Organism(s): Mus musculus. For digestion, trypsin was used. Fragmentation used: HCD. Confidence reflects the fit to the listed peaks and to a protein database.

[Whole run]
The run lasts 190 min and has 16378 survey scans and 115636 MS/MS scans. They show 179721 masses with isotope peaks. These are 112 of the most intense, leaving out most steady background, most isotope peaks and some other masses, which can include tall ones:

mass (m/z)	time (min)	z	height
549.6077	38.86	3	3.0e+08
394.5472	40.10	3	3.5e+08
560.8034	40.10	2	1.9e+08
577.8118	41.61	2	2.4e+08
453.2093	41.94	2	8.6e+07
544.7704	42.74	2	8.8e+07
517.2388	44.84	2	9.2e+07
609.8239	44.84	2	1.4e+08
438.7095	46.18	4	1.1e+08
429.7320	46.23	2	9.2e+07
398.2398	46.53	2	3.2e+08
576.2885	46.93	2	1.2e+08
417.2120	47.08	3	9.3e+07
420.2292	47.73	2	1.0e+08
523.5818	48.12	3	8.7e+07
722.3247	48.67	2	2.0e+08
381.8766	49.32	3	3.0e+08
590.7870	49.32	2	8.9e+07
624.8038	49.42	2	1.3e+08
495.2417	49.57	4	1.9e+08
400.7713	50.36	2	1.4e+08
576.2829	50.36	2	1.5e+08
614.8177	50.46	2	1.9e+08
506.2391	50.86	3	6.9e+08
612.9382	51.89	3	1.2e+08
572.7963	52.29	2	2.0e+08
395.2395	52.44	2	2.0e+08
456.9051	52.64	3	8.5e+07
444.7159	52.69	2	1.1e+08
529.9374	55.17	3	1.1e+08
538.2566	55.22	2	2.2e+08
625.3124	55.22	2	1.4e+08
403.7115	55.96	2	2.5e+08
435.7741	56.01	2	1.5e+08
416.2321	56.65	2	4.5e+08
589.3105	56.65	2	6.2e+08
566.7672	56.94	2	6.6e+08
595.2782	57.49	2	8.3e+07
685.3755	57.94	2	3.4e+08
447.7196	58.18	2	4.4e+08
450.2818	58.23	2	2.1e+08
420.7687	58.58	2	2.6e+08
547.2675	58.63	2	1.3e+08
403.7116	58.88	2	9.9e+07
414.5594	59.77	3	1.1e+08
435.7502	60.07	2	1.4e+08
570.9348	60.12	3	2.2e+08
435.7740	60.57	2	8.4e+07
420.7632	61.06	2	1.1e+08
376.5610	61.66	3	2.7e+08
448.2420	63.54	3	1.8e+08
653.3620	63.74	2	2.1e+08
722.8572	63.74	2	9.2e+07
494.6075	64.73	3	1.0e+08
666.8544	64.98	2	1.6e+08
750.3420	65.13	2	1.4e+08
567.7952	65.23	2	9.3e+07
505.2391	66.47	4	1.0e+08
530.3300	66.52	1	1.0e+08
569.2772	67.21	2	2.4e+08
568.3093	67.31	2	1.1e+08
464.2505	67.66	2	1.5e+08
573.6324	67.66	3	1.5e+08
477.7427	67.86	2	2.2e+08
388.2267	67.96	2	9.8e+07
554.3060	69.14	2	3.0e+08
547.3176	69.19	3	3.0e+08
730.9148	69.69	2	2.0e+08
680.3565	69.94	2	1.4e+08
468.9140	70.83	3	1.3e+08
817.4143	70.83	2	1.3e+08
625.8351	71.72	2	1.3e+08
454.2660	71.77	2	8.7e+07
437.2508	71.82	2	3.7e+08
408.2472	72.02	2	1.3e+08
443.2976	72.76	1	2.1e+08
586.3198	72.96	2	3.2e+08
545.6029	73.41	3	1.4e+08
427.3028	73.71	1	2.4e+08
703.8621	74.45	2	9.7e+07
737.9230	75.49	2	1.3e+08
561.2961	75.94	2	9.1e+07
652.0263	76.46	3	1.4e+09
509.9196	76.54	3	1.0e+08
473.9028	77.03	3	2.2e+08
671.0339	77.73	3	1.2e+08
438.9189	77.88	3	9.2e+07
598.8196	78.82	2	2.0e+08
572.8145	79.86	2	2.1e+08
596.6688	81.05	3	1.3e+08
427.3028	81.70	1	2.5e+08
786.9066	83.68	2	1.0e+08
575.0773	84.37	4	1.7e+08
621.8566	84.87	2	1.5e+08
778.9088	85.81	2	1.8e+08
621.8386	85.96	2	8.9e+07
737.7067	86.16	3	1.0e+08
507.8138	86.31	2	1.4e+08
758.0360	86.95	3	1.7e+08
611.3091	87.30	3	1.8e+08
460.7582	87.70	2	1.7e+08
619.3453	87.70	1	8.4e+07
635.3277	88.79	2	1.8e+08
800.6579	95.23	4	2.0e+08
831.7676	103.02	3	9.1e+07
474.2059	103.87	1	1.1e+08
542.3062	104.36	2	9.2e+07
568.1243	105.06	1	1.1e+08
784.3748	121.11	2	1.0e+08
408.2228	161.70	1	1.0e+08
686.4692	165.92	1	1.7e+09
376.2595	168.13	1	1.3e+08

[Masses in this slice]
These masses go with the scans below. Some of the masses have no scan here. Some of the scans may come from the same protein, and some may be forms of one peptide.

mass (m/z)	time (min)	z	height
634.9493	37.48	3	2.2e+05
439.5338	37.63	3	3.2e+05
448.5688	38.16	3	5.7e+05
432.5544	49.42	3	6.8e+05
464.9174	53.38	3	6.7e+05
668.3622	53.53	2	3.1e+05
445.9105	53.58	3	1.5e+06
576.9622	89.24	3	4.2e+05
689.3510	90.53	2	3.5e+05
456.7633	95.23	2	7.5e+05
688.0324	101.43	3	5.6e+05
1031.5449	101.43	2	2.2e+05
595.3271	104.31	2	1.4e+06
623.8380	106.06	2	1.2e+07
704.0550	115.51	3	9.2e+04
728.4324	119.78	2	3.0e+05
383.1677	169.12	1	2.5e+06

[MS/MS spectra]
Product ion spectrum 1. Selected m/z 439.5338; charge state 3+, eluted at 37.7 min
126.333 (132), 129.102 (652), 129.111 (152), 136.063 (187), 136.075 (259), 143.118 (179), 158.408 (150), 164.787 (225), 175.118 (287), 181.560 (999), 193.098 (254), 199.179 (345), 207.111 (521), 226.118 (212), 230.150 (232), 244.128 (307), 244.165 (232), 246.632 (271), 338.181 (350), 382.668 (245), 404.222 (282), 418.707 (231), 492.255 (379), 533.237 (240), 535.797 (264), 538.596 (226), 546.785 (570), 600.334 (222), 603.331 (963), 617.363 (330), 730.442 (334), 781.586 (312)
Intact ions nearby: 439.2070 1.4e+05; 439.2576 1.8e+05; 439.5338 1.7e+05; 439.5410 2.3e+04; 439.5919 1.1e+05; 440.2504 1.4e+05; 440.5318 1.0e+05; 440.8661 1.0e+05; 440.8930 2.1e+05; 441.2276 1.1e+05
Annotated peaks: no ion series assigned
Sequence: no reliable match

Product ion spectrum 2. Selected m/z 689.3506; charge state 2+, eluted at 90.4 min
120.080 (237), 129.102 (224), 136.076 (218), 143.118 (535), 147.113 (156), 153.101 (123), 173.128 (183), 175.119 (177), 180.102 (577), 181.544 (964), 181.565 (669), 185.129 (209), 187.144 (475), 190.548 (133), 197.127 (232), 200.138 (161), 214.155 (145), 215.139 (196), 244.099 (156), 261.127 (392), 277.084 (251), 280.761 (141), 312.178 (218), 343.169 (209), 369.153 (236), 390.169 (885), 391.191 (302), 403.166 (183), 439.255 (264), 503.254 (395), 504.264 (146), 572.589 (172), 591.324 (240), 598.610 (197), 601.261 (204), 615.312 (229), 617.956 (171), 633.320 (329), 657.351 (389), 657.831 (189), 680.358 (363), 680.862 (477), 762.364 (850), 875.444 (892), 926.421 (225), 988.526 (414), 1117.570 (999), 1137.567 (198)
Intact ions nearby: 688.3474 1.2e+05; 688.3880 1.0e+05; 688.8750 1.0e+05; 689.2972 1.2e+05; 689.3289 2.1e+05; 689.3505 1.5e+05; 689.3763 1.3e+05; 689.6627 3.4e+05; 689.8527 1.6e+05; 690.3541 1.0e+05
Annotated peaks: y1 = 175.12 | y3 = 391.19 | y5 = 633.32 | y6 = 762.36 | y7 = 875.44 | y8 = 988.53 | y9 = 1117.57 | b2 = 261.13 | b3 = 390.17 | b4 = 503.25 | y5-H2O = 615.31 | b2-CH4SO = 197.13 | b4-CH4SO = 439.26 | prec-CH4SO 2+ = 657.35
Sequence: LM(+15.99)ELLEEISER
ID confidence: 99%
Could also be: none

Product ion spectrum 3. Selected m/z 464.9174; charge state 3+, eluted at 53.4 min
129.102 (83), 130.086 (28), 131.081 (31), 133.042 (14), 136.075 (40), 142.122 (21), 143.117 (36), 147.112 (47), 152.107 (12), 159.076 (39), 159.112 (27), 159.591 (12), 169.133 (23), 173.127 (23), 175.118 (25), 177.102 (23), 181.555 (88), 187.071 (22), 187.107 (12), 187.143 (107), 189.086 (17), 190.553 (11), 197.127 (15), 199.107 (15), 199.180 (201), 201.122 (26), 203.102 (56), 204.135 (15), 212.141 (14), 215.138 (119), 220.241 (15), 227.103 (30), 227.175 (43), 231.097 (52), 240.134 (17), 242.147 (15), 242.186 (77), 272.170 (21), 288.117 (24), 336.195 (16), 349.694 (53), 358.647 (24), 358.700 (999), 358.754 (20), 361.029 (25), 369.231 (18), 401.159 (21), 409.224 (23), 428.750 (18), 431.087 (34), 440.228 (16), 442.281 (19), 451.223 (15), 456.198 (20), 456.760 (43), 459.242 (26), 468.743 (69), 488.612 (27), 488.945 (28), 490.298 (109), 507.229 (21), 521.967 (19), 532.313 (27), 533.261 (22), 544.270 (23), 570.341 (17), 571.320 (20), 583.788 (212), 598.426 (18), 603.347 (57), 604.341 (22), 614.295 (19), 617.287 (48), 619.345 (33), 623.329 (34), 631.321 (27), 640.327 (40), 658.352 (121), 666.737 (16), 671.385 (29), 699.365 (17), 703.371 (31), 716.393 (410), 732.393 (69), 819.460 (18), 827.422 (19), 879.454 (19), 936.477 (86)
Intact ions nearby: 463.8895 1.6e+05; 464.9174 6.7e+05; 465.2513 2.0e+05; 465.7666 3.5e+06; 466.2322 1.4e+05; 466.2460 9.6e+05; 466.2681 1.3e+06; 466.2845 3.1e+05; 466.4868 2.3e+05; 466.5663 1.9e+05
Annotated peaks: y1 = 147.11 | y4 = 532.31 | y5 = 603.35 | y6 = 732.39 | y7 = 879.45 | y7 2+ = 440.23 | y8 = 936.48 | y8 2+ = 468.74 | y9 2+ = 533.26 | y10 2+ = 583.79 | y11 2+ = 640.33 | b2 = 227.18 | y1-H2O = 129.10 | y1-NH3 = 130.09 | y11-H2O 2+ = 631.32 | a2 = 199.18 | prec-NH3 3+ = 459.24 | TEG internal = 288.12
Sequence: IITEGFEAAK(+57.02)EK
ID confidence: 50%
Could also be: IITEGFEAAKE(+57.02)K, 20%

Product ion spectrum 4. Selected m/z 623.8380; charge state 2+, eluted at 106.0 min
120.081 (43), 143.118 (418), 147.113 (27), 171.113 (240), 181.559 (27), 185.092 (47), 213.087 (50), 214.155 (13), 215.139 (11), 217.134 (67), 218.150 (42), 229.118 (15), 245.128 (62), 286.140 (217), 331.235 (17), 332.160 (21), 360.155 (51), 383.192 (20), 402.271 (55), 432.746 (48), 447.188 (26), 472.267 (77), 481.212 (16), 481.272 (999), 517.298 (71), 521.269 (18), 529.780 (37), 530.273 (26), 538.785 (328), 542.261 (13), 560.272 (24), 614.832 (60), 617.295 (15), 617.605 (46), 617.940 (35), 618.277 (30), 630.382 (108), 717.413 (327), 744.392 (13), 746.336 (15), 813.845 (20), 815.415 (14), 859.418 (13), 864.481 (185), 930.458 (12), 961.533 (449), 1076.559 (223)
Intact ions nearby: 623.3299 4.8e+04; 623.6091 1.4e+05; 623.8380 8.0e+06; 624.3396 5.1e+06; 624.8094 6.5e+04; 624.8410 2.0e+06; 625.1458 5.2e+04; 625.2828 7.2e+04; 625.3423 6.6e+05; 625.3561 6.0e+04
Annotated peaks: y1 = 147.11 | y2 = 218.15 | y3 = 331.24 | y4 = 402.27 | y5 = 517.30 | y6 = 630.38 | y7 = 717.41 | y8 = 864.48 | y8 2+ = 432.75 | y9 = 961.53 | y9 2+ = 481.27 | y10 = 1076.56 | y10 2+ = 538.79 | b2 = 171.11 | b3 = 286.14 | b4 = 383.19 | b6 = 617.30 | y9-H2O 2+ = 472.27 | y10-H2O 2+ = 529.78 | y10-NH3 2+ = 530.27 | a2 = 143.12 | prec-H2O 2+ = 614.83 | DP-CO internal = 185.09 | DP internal = 213.09 | PF-CO internal = 217.13 | ID internal = 229.12 | PF internal = 245.13 | PFS internal = 332.16 | DPF internal = 360.16 | DPFS internal = 447.19 | PFSLD internal = 560.27 | imm(F) = 120.08
Sequence: GIDPFSLDALAK
ID confidence: 99%
Could also be: none

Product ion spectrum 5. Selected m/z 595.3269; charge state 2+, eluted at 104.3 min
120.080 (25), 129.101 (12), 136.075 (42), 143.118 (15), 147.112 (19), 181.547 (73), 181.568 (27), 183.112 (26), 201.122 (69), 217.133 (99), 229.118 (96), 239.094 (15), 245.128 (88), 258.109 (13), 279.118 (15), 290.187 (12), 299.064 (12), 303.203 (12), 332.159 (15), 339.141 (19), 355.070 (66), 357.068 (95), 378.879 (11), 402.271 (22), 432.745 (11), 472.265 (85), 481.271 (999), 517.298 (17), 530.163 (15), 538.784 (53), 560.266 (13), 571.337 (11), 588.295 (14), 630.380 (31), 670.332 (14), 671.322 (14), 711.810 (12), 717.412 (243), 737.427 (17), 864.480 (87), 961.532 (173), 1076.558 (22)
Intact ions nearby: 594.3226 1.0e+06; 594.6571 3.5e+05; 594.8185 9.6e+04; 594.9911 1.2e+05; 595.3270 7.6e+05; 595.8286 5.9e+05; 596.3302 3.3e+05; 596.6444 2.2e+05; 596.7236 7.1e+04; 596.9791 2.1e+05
Compared with scan 4, this peptide measures about 57.02 Da lighter. Shared peaks include scan 4's y6, y7, y8, y8 2+, y9, y9 2+, y10 and y10 2+. Shifted by that mass: that scan's b3 to 229.12 (b2 here), b6 to 560.27 (b5 here).
Annotated peaks: y1 = 147.11 | y4 = 402.27 | y5 = 517.30 | y6 = 630.38 | y7 = 717.41 | y8 = 864.48 | y8 2+ = 432.75 | y9 = 961.53 | y9 2+ = 481.27 | y10 = 1076.56 | y10 2+ = 538.78 | b2 = 229.12 | b5 = 560.27 | y1-H2O = 129.10 | y9-H2O 2+ = 472.27 | a2 = 201.12 | PF-CO internal = 217.13 | PF internal = 245.13 | PFS internal = 332.16 | imm(F) = 120.08
Sequence: IDPFSLDALAK
ID confidence: 99%
Could also be: none

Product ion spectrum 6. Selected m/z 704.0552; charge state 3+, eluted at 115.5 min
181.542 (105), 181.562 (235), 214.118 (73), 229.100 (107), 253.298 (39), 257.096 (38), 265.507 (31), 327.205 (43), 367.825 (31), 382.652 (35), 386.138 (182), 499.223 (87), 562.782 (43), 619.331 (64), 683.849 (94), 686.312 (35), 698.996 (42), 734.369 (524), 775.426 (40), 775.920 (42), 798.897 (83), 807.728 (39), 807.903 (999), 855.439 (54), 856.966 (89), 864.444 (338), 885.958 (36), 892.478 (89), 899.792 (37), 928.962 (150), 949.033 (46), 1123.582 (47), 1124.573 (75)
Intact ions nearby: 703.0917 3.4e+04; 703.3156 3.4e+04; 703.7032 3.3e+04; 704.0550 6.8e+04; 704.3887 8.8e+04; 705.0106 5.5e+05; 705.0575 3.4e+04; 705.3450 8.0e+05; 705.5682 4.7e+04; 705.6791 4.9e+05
Annotated peaks: y9 = 1123.58 | y13 2+ = 775.43 | y14 2+ = 856.97 | y15 2+ = 892.48 | y16 2+ = 949.03 | b2 = 214.12 | b3 = 327.21
Sequence: VNIAYAINKPFPFFEALR
ID confidence: 90%
Could also be: none

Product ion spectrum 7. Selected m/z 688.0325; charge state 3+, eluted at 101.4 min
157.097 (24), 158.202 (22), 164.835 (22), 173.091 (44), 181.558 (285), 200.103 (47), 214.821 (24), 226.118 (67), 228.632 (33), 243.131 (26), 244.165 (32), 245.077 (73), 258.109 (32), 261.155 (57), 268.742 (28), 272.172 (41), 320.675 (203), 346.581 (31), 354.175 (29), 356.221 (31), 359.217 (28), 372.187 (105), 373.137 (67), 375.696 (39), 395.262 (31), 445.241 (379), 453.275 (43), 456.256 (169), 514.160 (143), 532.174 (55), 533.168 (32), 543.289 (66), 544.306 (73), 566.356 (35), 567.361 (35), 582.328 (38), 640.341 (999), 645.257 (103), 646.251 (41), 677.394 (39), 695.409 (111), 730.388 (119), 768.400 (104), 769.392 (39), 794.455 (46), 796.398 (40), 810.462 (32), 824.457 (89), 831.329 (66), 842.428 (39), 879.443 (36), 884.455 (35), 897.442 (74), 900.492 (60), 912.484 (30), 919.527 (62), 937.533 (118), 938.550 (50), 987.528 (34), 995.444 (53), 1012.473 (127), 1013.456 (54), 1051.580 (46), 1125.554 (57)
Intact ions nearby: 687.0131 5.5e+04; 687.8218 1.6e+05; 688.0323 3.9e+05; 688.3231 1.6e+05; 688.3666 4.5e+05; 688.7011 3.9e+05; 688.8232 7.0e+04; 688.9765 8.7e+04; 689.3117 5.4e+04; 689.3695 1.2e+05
Annotated peaks: y2 = 272.17 | y4 = 456.26 | y4 2+ = 228.63 | y5 = 543.29 | y6 = 640.34 | y6 2+ = 320.68 | y7 = 768.40 | y8 = 897.44 | y9 = 1012.47 | y10 = 1125.55 | b2 = 173.09 | b4 = 372.19 | b6 = 582.33 | b7 = 695.41 | b8 = 824.46 | b9 = 937.53 | y7-H2O 2+ = 375.70 | y9-NH3 = 995.44 | b3-H2O = 226.12 | b4-H2O = 354.18 | b7-H2O = 677.39 | b9-H2O = 919.53 | AQ internal = 200.10 | DE internal = 245.08 | EQ internal = 258.11 | IIE internal = 356.22 | DEQ internal = 373.14 | PIIEI internal = 566.36
Sequence: ATAQPIIEILDEQPSPSPR
ID confidence: 99%
Could also be: none

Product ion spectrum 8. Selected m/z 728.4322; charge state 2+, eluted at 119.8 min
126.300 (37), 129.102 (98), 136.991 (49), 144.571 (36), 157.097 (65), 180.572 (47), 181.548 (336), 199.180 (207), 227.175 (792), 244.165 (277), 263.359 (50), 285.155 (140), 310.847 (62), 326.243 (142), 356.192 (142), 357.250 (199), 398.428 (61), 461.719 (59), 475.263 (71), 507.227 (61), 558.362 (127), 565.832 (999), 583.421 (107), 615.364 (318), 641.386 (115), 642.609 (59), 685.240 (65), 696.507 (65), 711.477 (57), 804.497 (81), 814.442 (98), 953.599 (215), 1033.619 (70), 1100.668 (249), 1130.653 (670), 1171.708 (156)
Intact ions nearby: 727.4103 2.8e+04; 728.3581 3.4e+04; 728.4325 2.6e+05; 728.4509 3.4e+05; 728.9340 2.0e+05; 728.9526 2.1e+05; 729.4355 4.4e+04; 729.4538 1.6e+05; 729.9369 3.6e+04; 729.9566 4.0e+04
Annotated peaks: y2 = 244.17 | y3 = 357.25 | y5 = 583.42 | y6 = 696.51 | y9 = 953.60 | y10 = 1100.67 | y11 = 1171.71 | b2 = 157.10 | b3 = 285.16 | b4 = 356.19 | y12-H2O 2+ = 641.39 | a2 = 129.10
Sequence: GVQAFADALLIIPK
ID confidence: 99%
Could also be: none

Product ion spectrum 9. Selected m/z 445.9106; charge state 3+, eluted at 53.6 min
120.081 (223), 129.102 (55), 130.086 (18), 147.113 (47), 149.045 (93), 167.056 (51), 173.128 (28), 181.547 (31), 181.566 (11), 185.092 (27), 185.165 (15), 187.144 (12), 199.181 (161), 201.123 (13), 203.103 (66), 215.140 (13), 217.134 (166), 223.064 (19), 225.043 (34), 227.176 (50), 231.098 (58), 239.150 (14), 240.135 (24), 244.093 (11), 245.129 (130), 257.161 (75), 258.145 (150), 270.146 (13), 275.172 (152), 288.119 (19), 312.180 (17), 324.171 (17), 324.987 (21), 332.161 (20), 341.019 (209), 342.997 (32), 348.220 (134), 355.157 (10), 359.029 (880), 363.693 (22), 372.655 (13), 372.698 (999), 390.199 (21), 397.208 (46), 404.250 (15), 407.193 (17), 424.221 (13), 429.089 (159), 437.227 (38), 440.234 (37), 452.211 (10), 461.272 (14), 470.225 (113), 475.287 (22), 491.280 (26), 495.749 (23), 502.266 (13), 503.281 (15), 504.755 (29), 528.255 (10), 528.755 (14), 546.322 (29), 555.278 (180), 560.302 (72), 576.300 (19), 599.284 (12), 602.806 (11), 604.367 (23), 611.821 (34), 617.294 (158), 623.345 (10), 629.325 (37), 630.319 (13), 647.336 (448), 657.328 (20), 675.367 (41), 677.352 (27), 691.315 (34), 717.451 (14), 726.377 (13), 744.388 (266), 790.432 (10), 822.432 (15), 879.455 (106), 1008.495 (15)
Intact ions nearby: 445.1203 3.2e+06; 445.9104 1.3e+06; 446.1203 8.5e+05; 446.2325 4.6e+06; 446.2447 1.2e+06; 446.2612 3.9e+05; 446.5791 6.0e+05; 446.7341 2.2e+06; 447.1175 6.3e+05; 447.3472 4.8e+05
Annotated peaks: y1 = 147.11 | y3 = 404.25 | y4 = 475.29 | y5 = 546.32 | y6 = 675.37 | y7 = 822.43 | y8 = 879.46 | y8 2+ = 440.23 | y9 = 1008.50 | y9 2+ = 504.76 | y10 2+ = 555.28 | y11 2+ = 611.82 | b2 = 227.18 | y1-H2O = 129.10 | y1-NH3 = 130.09 | y2-H2O = 258.15 | y9-H2O 2+ = 495.75 | y11-H2O 2+ = 602.81 | a2 = 199.18 | imm(F) = 120.08
Sequence: IITEGFEAAKEK
ID confidence: 99%
Could also be: none
Apparently also in the isolation window: FPADSGLGK/2 at m/z 446.23, with b2 = 245.13 | y5 = 461.27 | y6 = 576.30 | y7 = 647.34 | y8 = 744.39

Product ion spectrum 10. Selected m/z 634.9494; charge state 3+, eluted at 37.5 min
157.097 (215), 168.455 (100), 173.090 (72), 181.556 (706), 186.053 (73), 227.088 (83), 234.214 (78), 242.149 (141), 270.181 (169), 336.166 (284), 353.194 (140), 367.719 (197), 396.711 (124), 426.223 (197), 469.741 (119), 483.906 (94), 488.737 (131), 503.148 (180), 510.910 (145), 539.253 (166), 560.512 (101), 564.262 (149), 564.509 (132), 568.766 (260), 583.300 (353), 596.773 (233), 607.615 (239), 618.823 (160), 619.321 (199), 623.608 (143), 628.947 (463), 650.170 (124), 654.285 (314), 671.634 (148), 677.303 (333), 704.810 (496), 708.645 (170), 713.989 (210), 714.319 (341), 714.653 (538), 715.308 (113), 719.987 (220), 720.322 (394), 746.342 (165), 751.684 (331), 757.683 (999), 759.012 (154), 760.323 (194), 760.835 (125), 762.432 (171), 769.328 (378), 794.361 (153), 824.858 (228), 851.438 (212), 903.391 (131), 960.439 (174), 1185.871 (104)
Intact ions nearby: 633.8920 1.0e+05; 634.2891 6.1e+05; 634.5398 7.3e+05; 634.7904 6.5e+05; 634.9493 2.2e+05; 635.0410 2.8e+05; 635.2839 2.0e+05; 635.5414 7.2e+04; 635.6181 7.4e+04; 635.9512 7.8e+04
Annotated peaks: y8 = 851.44 | y8 2+ = 426.22 | y9 2+ = 469.74 | y12 2+ = 583.30 | y13 2+ = 618.82 | y15 3+ = 510.91 | b4-NH3 = 503.15 | prec-H2O 3+ = 628.95 | y13 2+ M+1 = 619.32
Sequence: QDEM(+15.99)M(+15.99)AGVASPGHGVQEK
ID confidence: 60%
Could also be: none

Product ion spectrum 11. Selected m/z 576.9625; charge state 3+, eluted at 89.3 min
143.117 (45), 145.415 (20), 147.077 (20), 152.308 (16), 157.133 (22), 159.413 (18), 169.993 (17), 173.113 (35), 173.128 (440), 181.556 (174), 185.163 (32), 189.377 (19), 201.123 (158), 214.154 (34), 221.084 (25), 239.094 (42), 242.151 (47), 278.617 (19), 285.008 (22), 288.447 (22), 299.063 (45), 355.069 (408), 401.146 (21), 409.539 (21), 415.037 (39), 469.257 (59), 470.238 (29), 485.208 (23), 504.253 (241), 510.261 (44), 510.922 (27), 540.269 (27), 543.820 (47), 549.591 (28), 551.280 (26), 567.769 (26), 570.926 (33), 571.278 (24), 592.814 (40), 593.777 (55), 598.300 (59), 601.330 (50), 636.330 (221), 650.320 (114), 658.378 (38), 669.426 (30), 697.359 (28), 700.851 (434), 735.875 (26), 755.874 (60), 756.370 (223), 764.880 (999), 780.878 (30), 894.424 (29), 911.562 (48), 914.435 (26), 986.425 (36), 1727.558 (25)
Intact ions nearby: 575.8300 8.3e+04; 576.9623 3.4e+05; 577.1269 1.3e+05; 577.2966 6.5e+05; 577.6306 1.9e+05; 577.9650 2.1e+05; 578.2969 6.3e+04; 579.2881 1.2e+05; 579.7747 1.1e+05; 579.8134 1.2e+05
Annotated peaks: y3 = 469.26 | y4 = 598.30 | y9 2+ = 592.81 | y10 2+ = 636.33 | y11 2+ = 700.85 | y12 2+ = 764.88 | b2 = 201.12 | y7-NH3 = 914.44 | y12-H2O 2+ = 755.87 | y12-NH3 2+ = 756.37 | a2 = 173.13 | LQ-CO internal = 214.15 | LQ internal = 242.15 | ESRP internal = 470.24
Sequence: SLQESRPFSVEFFR
ID confidence: 99%
Could also be: none

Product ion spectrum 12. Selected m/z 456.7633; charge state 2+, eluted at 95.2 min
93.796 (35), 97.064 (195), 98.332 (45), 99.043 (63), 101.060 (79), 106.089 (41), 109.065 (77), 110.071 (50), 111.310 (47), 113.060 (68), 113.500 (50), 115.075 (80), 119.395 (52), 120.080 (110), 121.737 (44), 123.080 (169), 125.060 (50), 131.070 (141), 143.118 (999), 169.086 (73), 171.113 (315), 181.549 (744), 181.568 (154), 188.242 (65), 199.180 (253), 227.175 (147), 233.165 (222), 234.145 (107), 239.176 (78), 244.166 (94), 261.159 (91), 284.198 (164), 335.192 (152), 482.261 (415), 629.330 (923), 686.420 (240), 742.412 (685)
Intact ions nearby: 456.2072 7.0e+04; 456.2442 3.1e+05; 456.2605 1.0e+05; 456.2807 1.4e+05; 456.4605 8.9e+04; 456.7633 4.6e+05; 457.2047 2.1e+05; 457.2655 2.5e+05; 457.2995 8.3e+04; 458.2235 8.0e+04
Annotated peaks: y2 = 234.15 | y3 = 335.19 | y4 = 482.26 | y5 = 629.33 | y6 = 742.41 | b2 = 171.11 | b3 = 284.20 | a2 = 143.12 | LL-CO internal = 199.18 | LL internal = 227.18 | LF-CO internal = 233.17 | LF internal = 261.16 | imm(F) = 120.08
Sequence: GLLFFTSK
ID confidence: 99%
Could also be: none

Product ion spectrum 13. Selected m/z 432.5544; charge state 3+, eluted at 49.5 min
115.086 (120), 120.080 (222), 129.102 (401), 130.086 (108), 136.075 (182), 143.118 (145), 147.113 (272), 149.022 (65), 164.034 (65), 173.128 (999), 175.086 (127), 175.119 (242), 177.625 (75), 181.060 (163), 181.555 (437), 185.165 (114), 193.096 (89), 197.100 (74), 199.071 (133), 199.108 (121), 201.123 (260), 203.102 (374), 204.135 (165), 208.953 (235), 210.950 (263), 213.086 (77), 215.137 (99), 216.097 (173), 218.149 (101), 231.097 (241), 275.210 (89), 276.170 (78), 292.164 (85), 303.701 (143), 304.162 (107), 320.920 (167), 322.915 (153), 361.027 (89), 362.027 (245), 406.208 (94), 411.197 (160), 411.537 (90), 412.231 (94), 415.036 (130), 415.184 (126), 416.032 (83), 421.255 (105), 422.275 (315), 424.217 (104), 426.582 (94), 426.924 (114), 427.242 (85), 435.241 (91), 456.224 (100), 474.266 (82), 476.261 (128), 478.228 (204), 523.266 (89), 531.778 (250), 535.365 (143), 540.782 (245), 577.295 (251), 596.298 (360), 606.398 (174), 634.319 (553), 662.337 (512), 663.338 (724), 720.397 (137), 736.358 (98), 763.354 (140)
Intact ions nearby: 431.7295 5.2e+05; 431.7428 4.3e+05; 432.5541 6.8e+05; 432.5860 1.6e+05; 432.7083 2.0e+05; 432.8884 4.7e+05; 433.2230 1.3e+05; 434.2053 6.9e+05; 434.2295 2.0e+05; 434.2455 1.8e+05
Annotated peaks: y1 = 147.11 | y2 = 275.21 | y3 = 422.28 | y4 = 535.37 | y5 = 606.40 | y5 2+ = 303.70 | y8 2+ = 476.26 | y9 2+ = 540.78 | b2 = 216.10 | y1-H2O = 129.10 | y1-NH3 = 130.09 | y9-H2O 2+ = 531.78 | y10-NH3 2+ = 596.30 | b2-NH3 = 199.07 | imm(F) = 120.08
Sequence: SQEDTEAIFKK
ID confidence: 99%
Could also be: none

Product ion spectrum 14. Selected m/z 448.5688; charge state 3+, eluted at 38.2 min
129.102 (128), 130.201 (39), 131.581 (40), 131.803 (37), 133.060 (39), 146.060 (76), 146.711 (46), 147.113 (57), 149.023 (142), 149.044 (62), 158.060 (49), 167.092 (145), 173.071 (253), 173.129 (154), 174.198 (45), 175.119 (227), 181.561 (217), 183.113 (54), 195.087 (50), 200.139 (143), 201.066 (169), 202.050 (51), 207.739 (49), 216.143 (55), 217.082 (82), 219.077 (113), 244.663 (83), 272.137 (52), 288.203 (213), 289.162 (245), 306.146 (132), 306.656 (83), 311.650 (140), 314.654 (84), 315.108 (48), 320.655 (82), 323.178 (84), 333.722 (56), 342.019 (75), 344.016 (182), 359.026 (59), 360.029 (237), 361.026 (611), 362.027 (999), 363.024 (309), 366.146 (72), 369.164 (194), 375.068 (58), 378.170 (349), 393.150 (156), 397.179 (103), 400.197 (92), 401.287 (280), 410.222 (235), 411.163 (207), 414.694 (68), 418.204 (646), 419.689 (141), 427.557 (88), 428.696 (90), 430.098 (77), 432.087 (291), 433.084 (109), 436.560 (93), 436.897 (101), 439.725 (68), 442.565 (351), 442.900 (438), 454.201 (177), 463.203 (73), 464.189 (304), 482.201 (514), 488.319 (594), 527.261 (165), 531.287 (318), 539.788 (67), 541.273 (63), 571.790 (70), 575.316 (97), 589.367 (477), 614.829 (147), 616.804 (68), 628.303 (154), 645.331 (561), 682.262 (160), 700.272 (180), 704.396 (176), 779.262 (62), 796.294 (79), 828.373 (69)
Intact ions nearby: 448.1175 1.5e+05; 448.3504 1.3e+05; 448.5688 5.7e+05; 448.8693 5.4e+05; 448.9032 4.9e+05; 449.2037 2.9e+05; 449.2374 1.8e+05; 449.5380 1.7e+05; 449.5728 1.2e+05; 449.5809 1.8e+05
Annotated peaks: y1 = 175.12 | y2 = 288.20 | y3 = 401.29 | y4 = 488.32 | y4 2+ = 244.66 | y5 = 589.37 | y6 = 704.40 | y10 2+ = 575.32 | b2 = 323.18 | b5 2+ = 320.66 | b6 2+ = 378.17 | b7 2+ = 428.70 | b5-H2O 2+ = 311.65 | b6-H2O 2+ = 369.16 | b7-H2O 2+ = 419.69 | b8-H2O 2+ = 463.20 | a1 = 167.09 | prec-H2O 3+ = 442.57 | prec-H2O 3+ M+1 = 442.90
Sequence: H(+57.02)KSETDTSLIR
ID confidence: 45%
Could also be: (+57.02)-HKSETDTSLIR, 30%; HK(+57.02)SETDTSLIR, 10%

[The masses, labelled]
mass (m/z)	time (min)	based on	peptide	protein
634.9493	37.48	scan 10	QDEM(+15.99)M(+15.99)AGVASPGHGVQEK (uncertain)	a variant or close relative of Sp110, if the peptide is right
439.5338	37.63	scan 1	unknown	-
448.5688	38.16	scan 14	H(+57.02)KSETDTSLIR (site uncertain)	Cct6a
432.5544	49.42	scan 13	SQEDTEAIFKK	Utp6
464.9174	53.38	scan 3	IITEGFEAAK(+57.02)EK (uncertain)	Cct6a, if the peptide is right
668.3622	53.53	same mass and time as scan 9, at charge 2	IITEGFEAAKEK	Cct6a
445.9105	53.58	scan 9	IITEGFEAAKEK	Cct6a
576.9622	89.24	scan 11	SLQESRPFSVEFFR	Utp6
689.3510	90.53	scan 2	LM(+15.99)ELLEEISER	Naa20
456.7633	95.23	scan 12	GLLFFTSK	Sp110
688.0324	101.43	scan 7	ATAQPIIEILDEQPSPSPR	Sp110
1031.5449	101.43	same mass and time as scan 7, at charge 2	ATAQPIIEILDEQPSPSPR	Sp110
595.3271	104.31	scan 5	IDPFSLDALAK	Cct6a
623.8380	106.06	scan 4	GIDPFSLDALAK	Cct6a
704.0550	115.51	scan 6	VNIAYAINKPFPFFEALR	Sp110
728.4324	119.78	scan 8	GVQAFADALLIIPK	Cct6a
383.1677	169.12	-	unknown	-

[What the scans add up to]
- Scans 4, 5, 8, 9 and 14: 5 peptides of T-complex protein 1 subunit zeta (Cct6a, P80317). These scans cover residues 118-129, 198-208, 296-307 and 436-449 of its 531 residues. Scan 3 may belong here too.
- Scans 6, 7 and 12: 3 peptides of Sp110 nuclear body protein (Sp110, Q8BVK9). These scans cover residues 21-38, 161-179 and 430-437 of its 445 residues. Scan 10 may belong here too.
- Scans 11 and 13: 2 peptides of U3 small nucleolar RNA-associated protein 6 homolog (Utp6, Q8VCY6). These scans cover residues 454-464 and 500-513 of its 597 residues.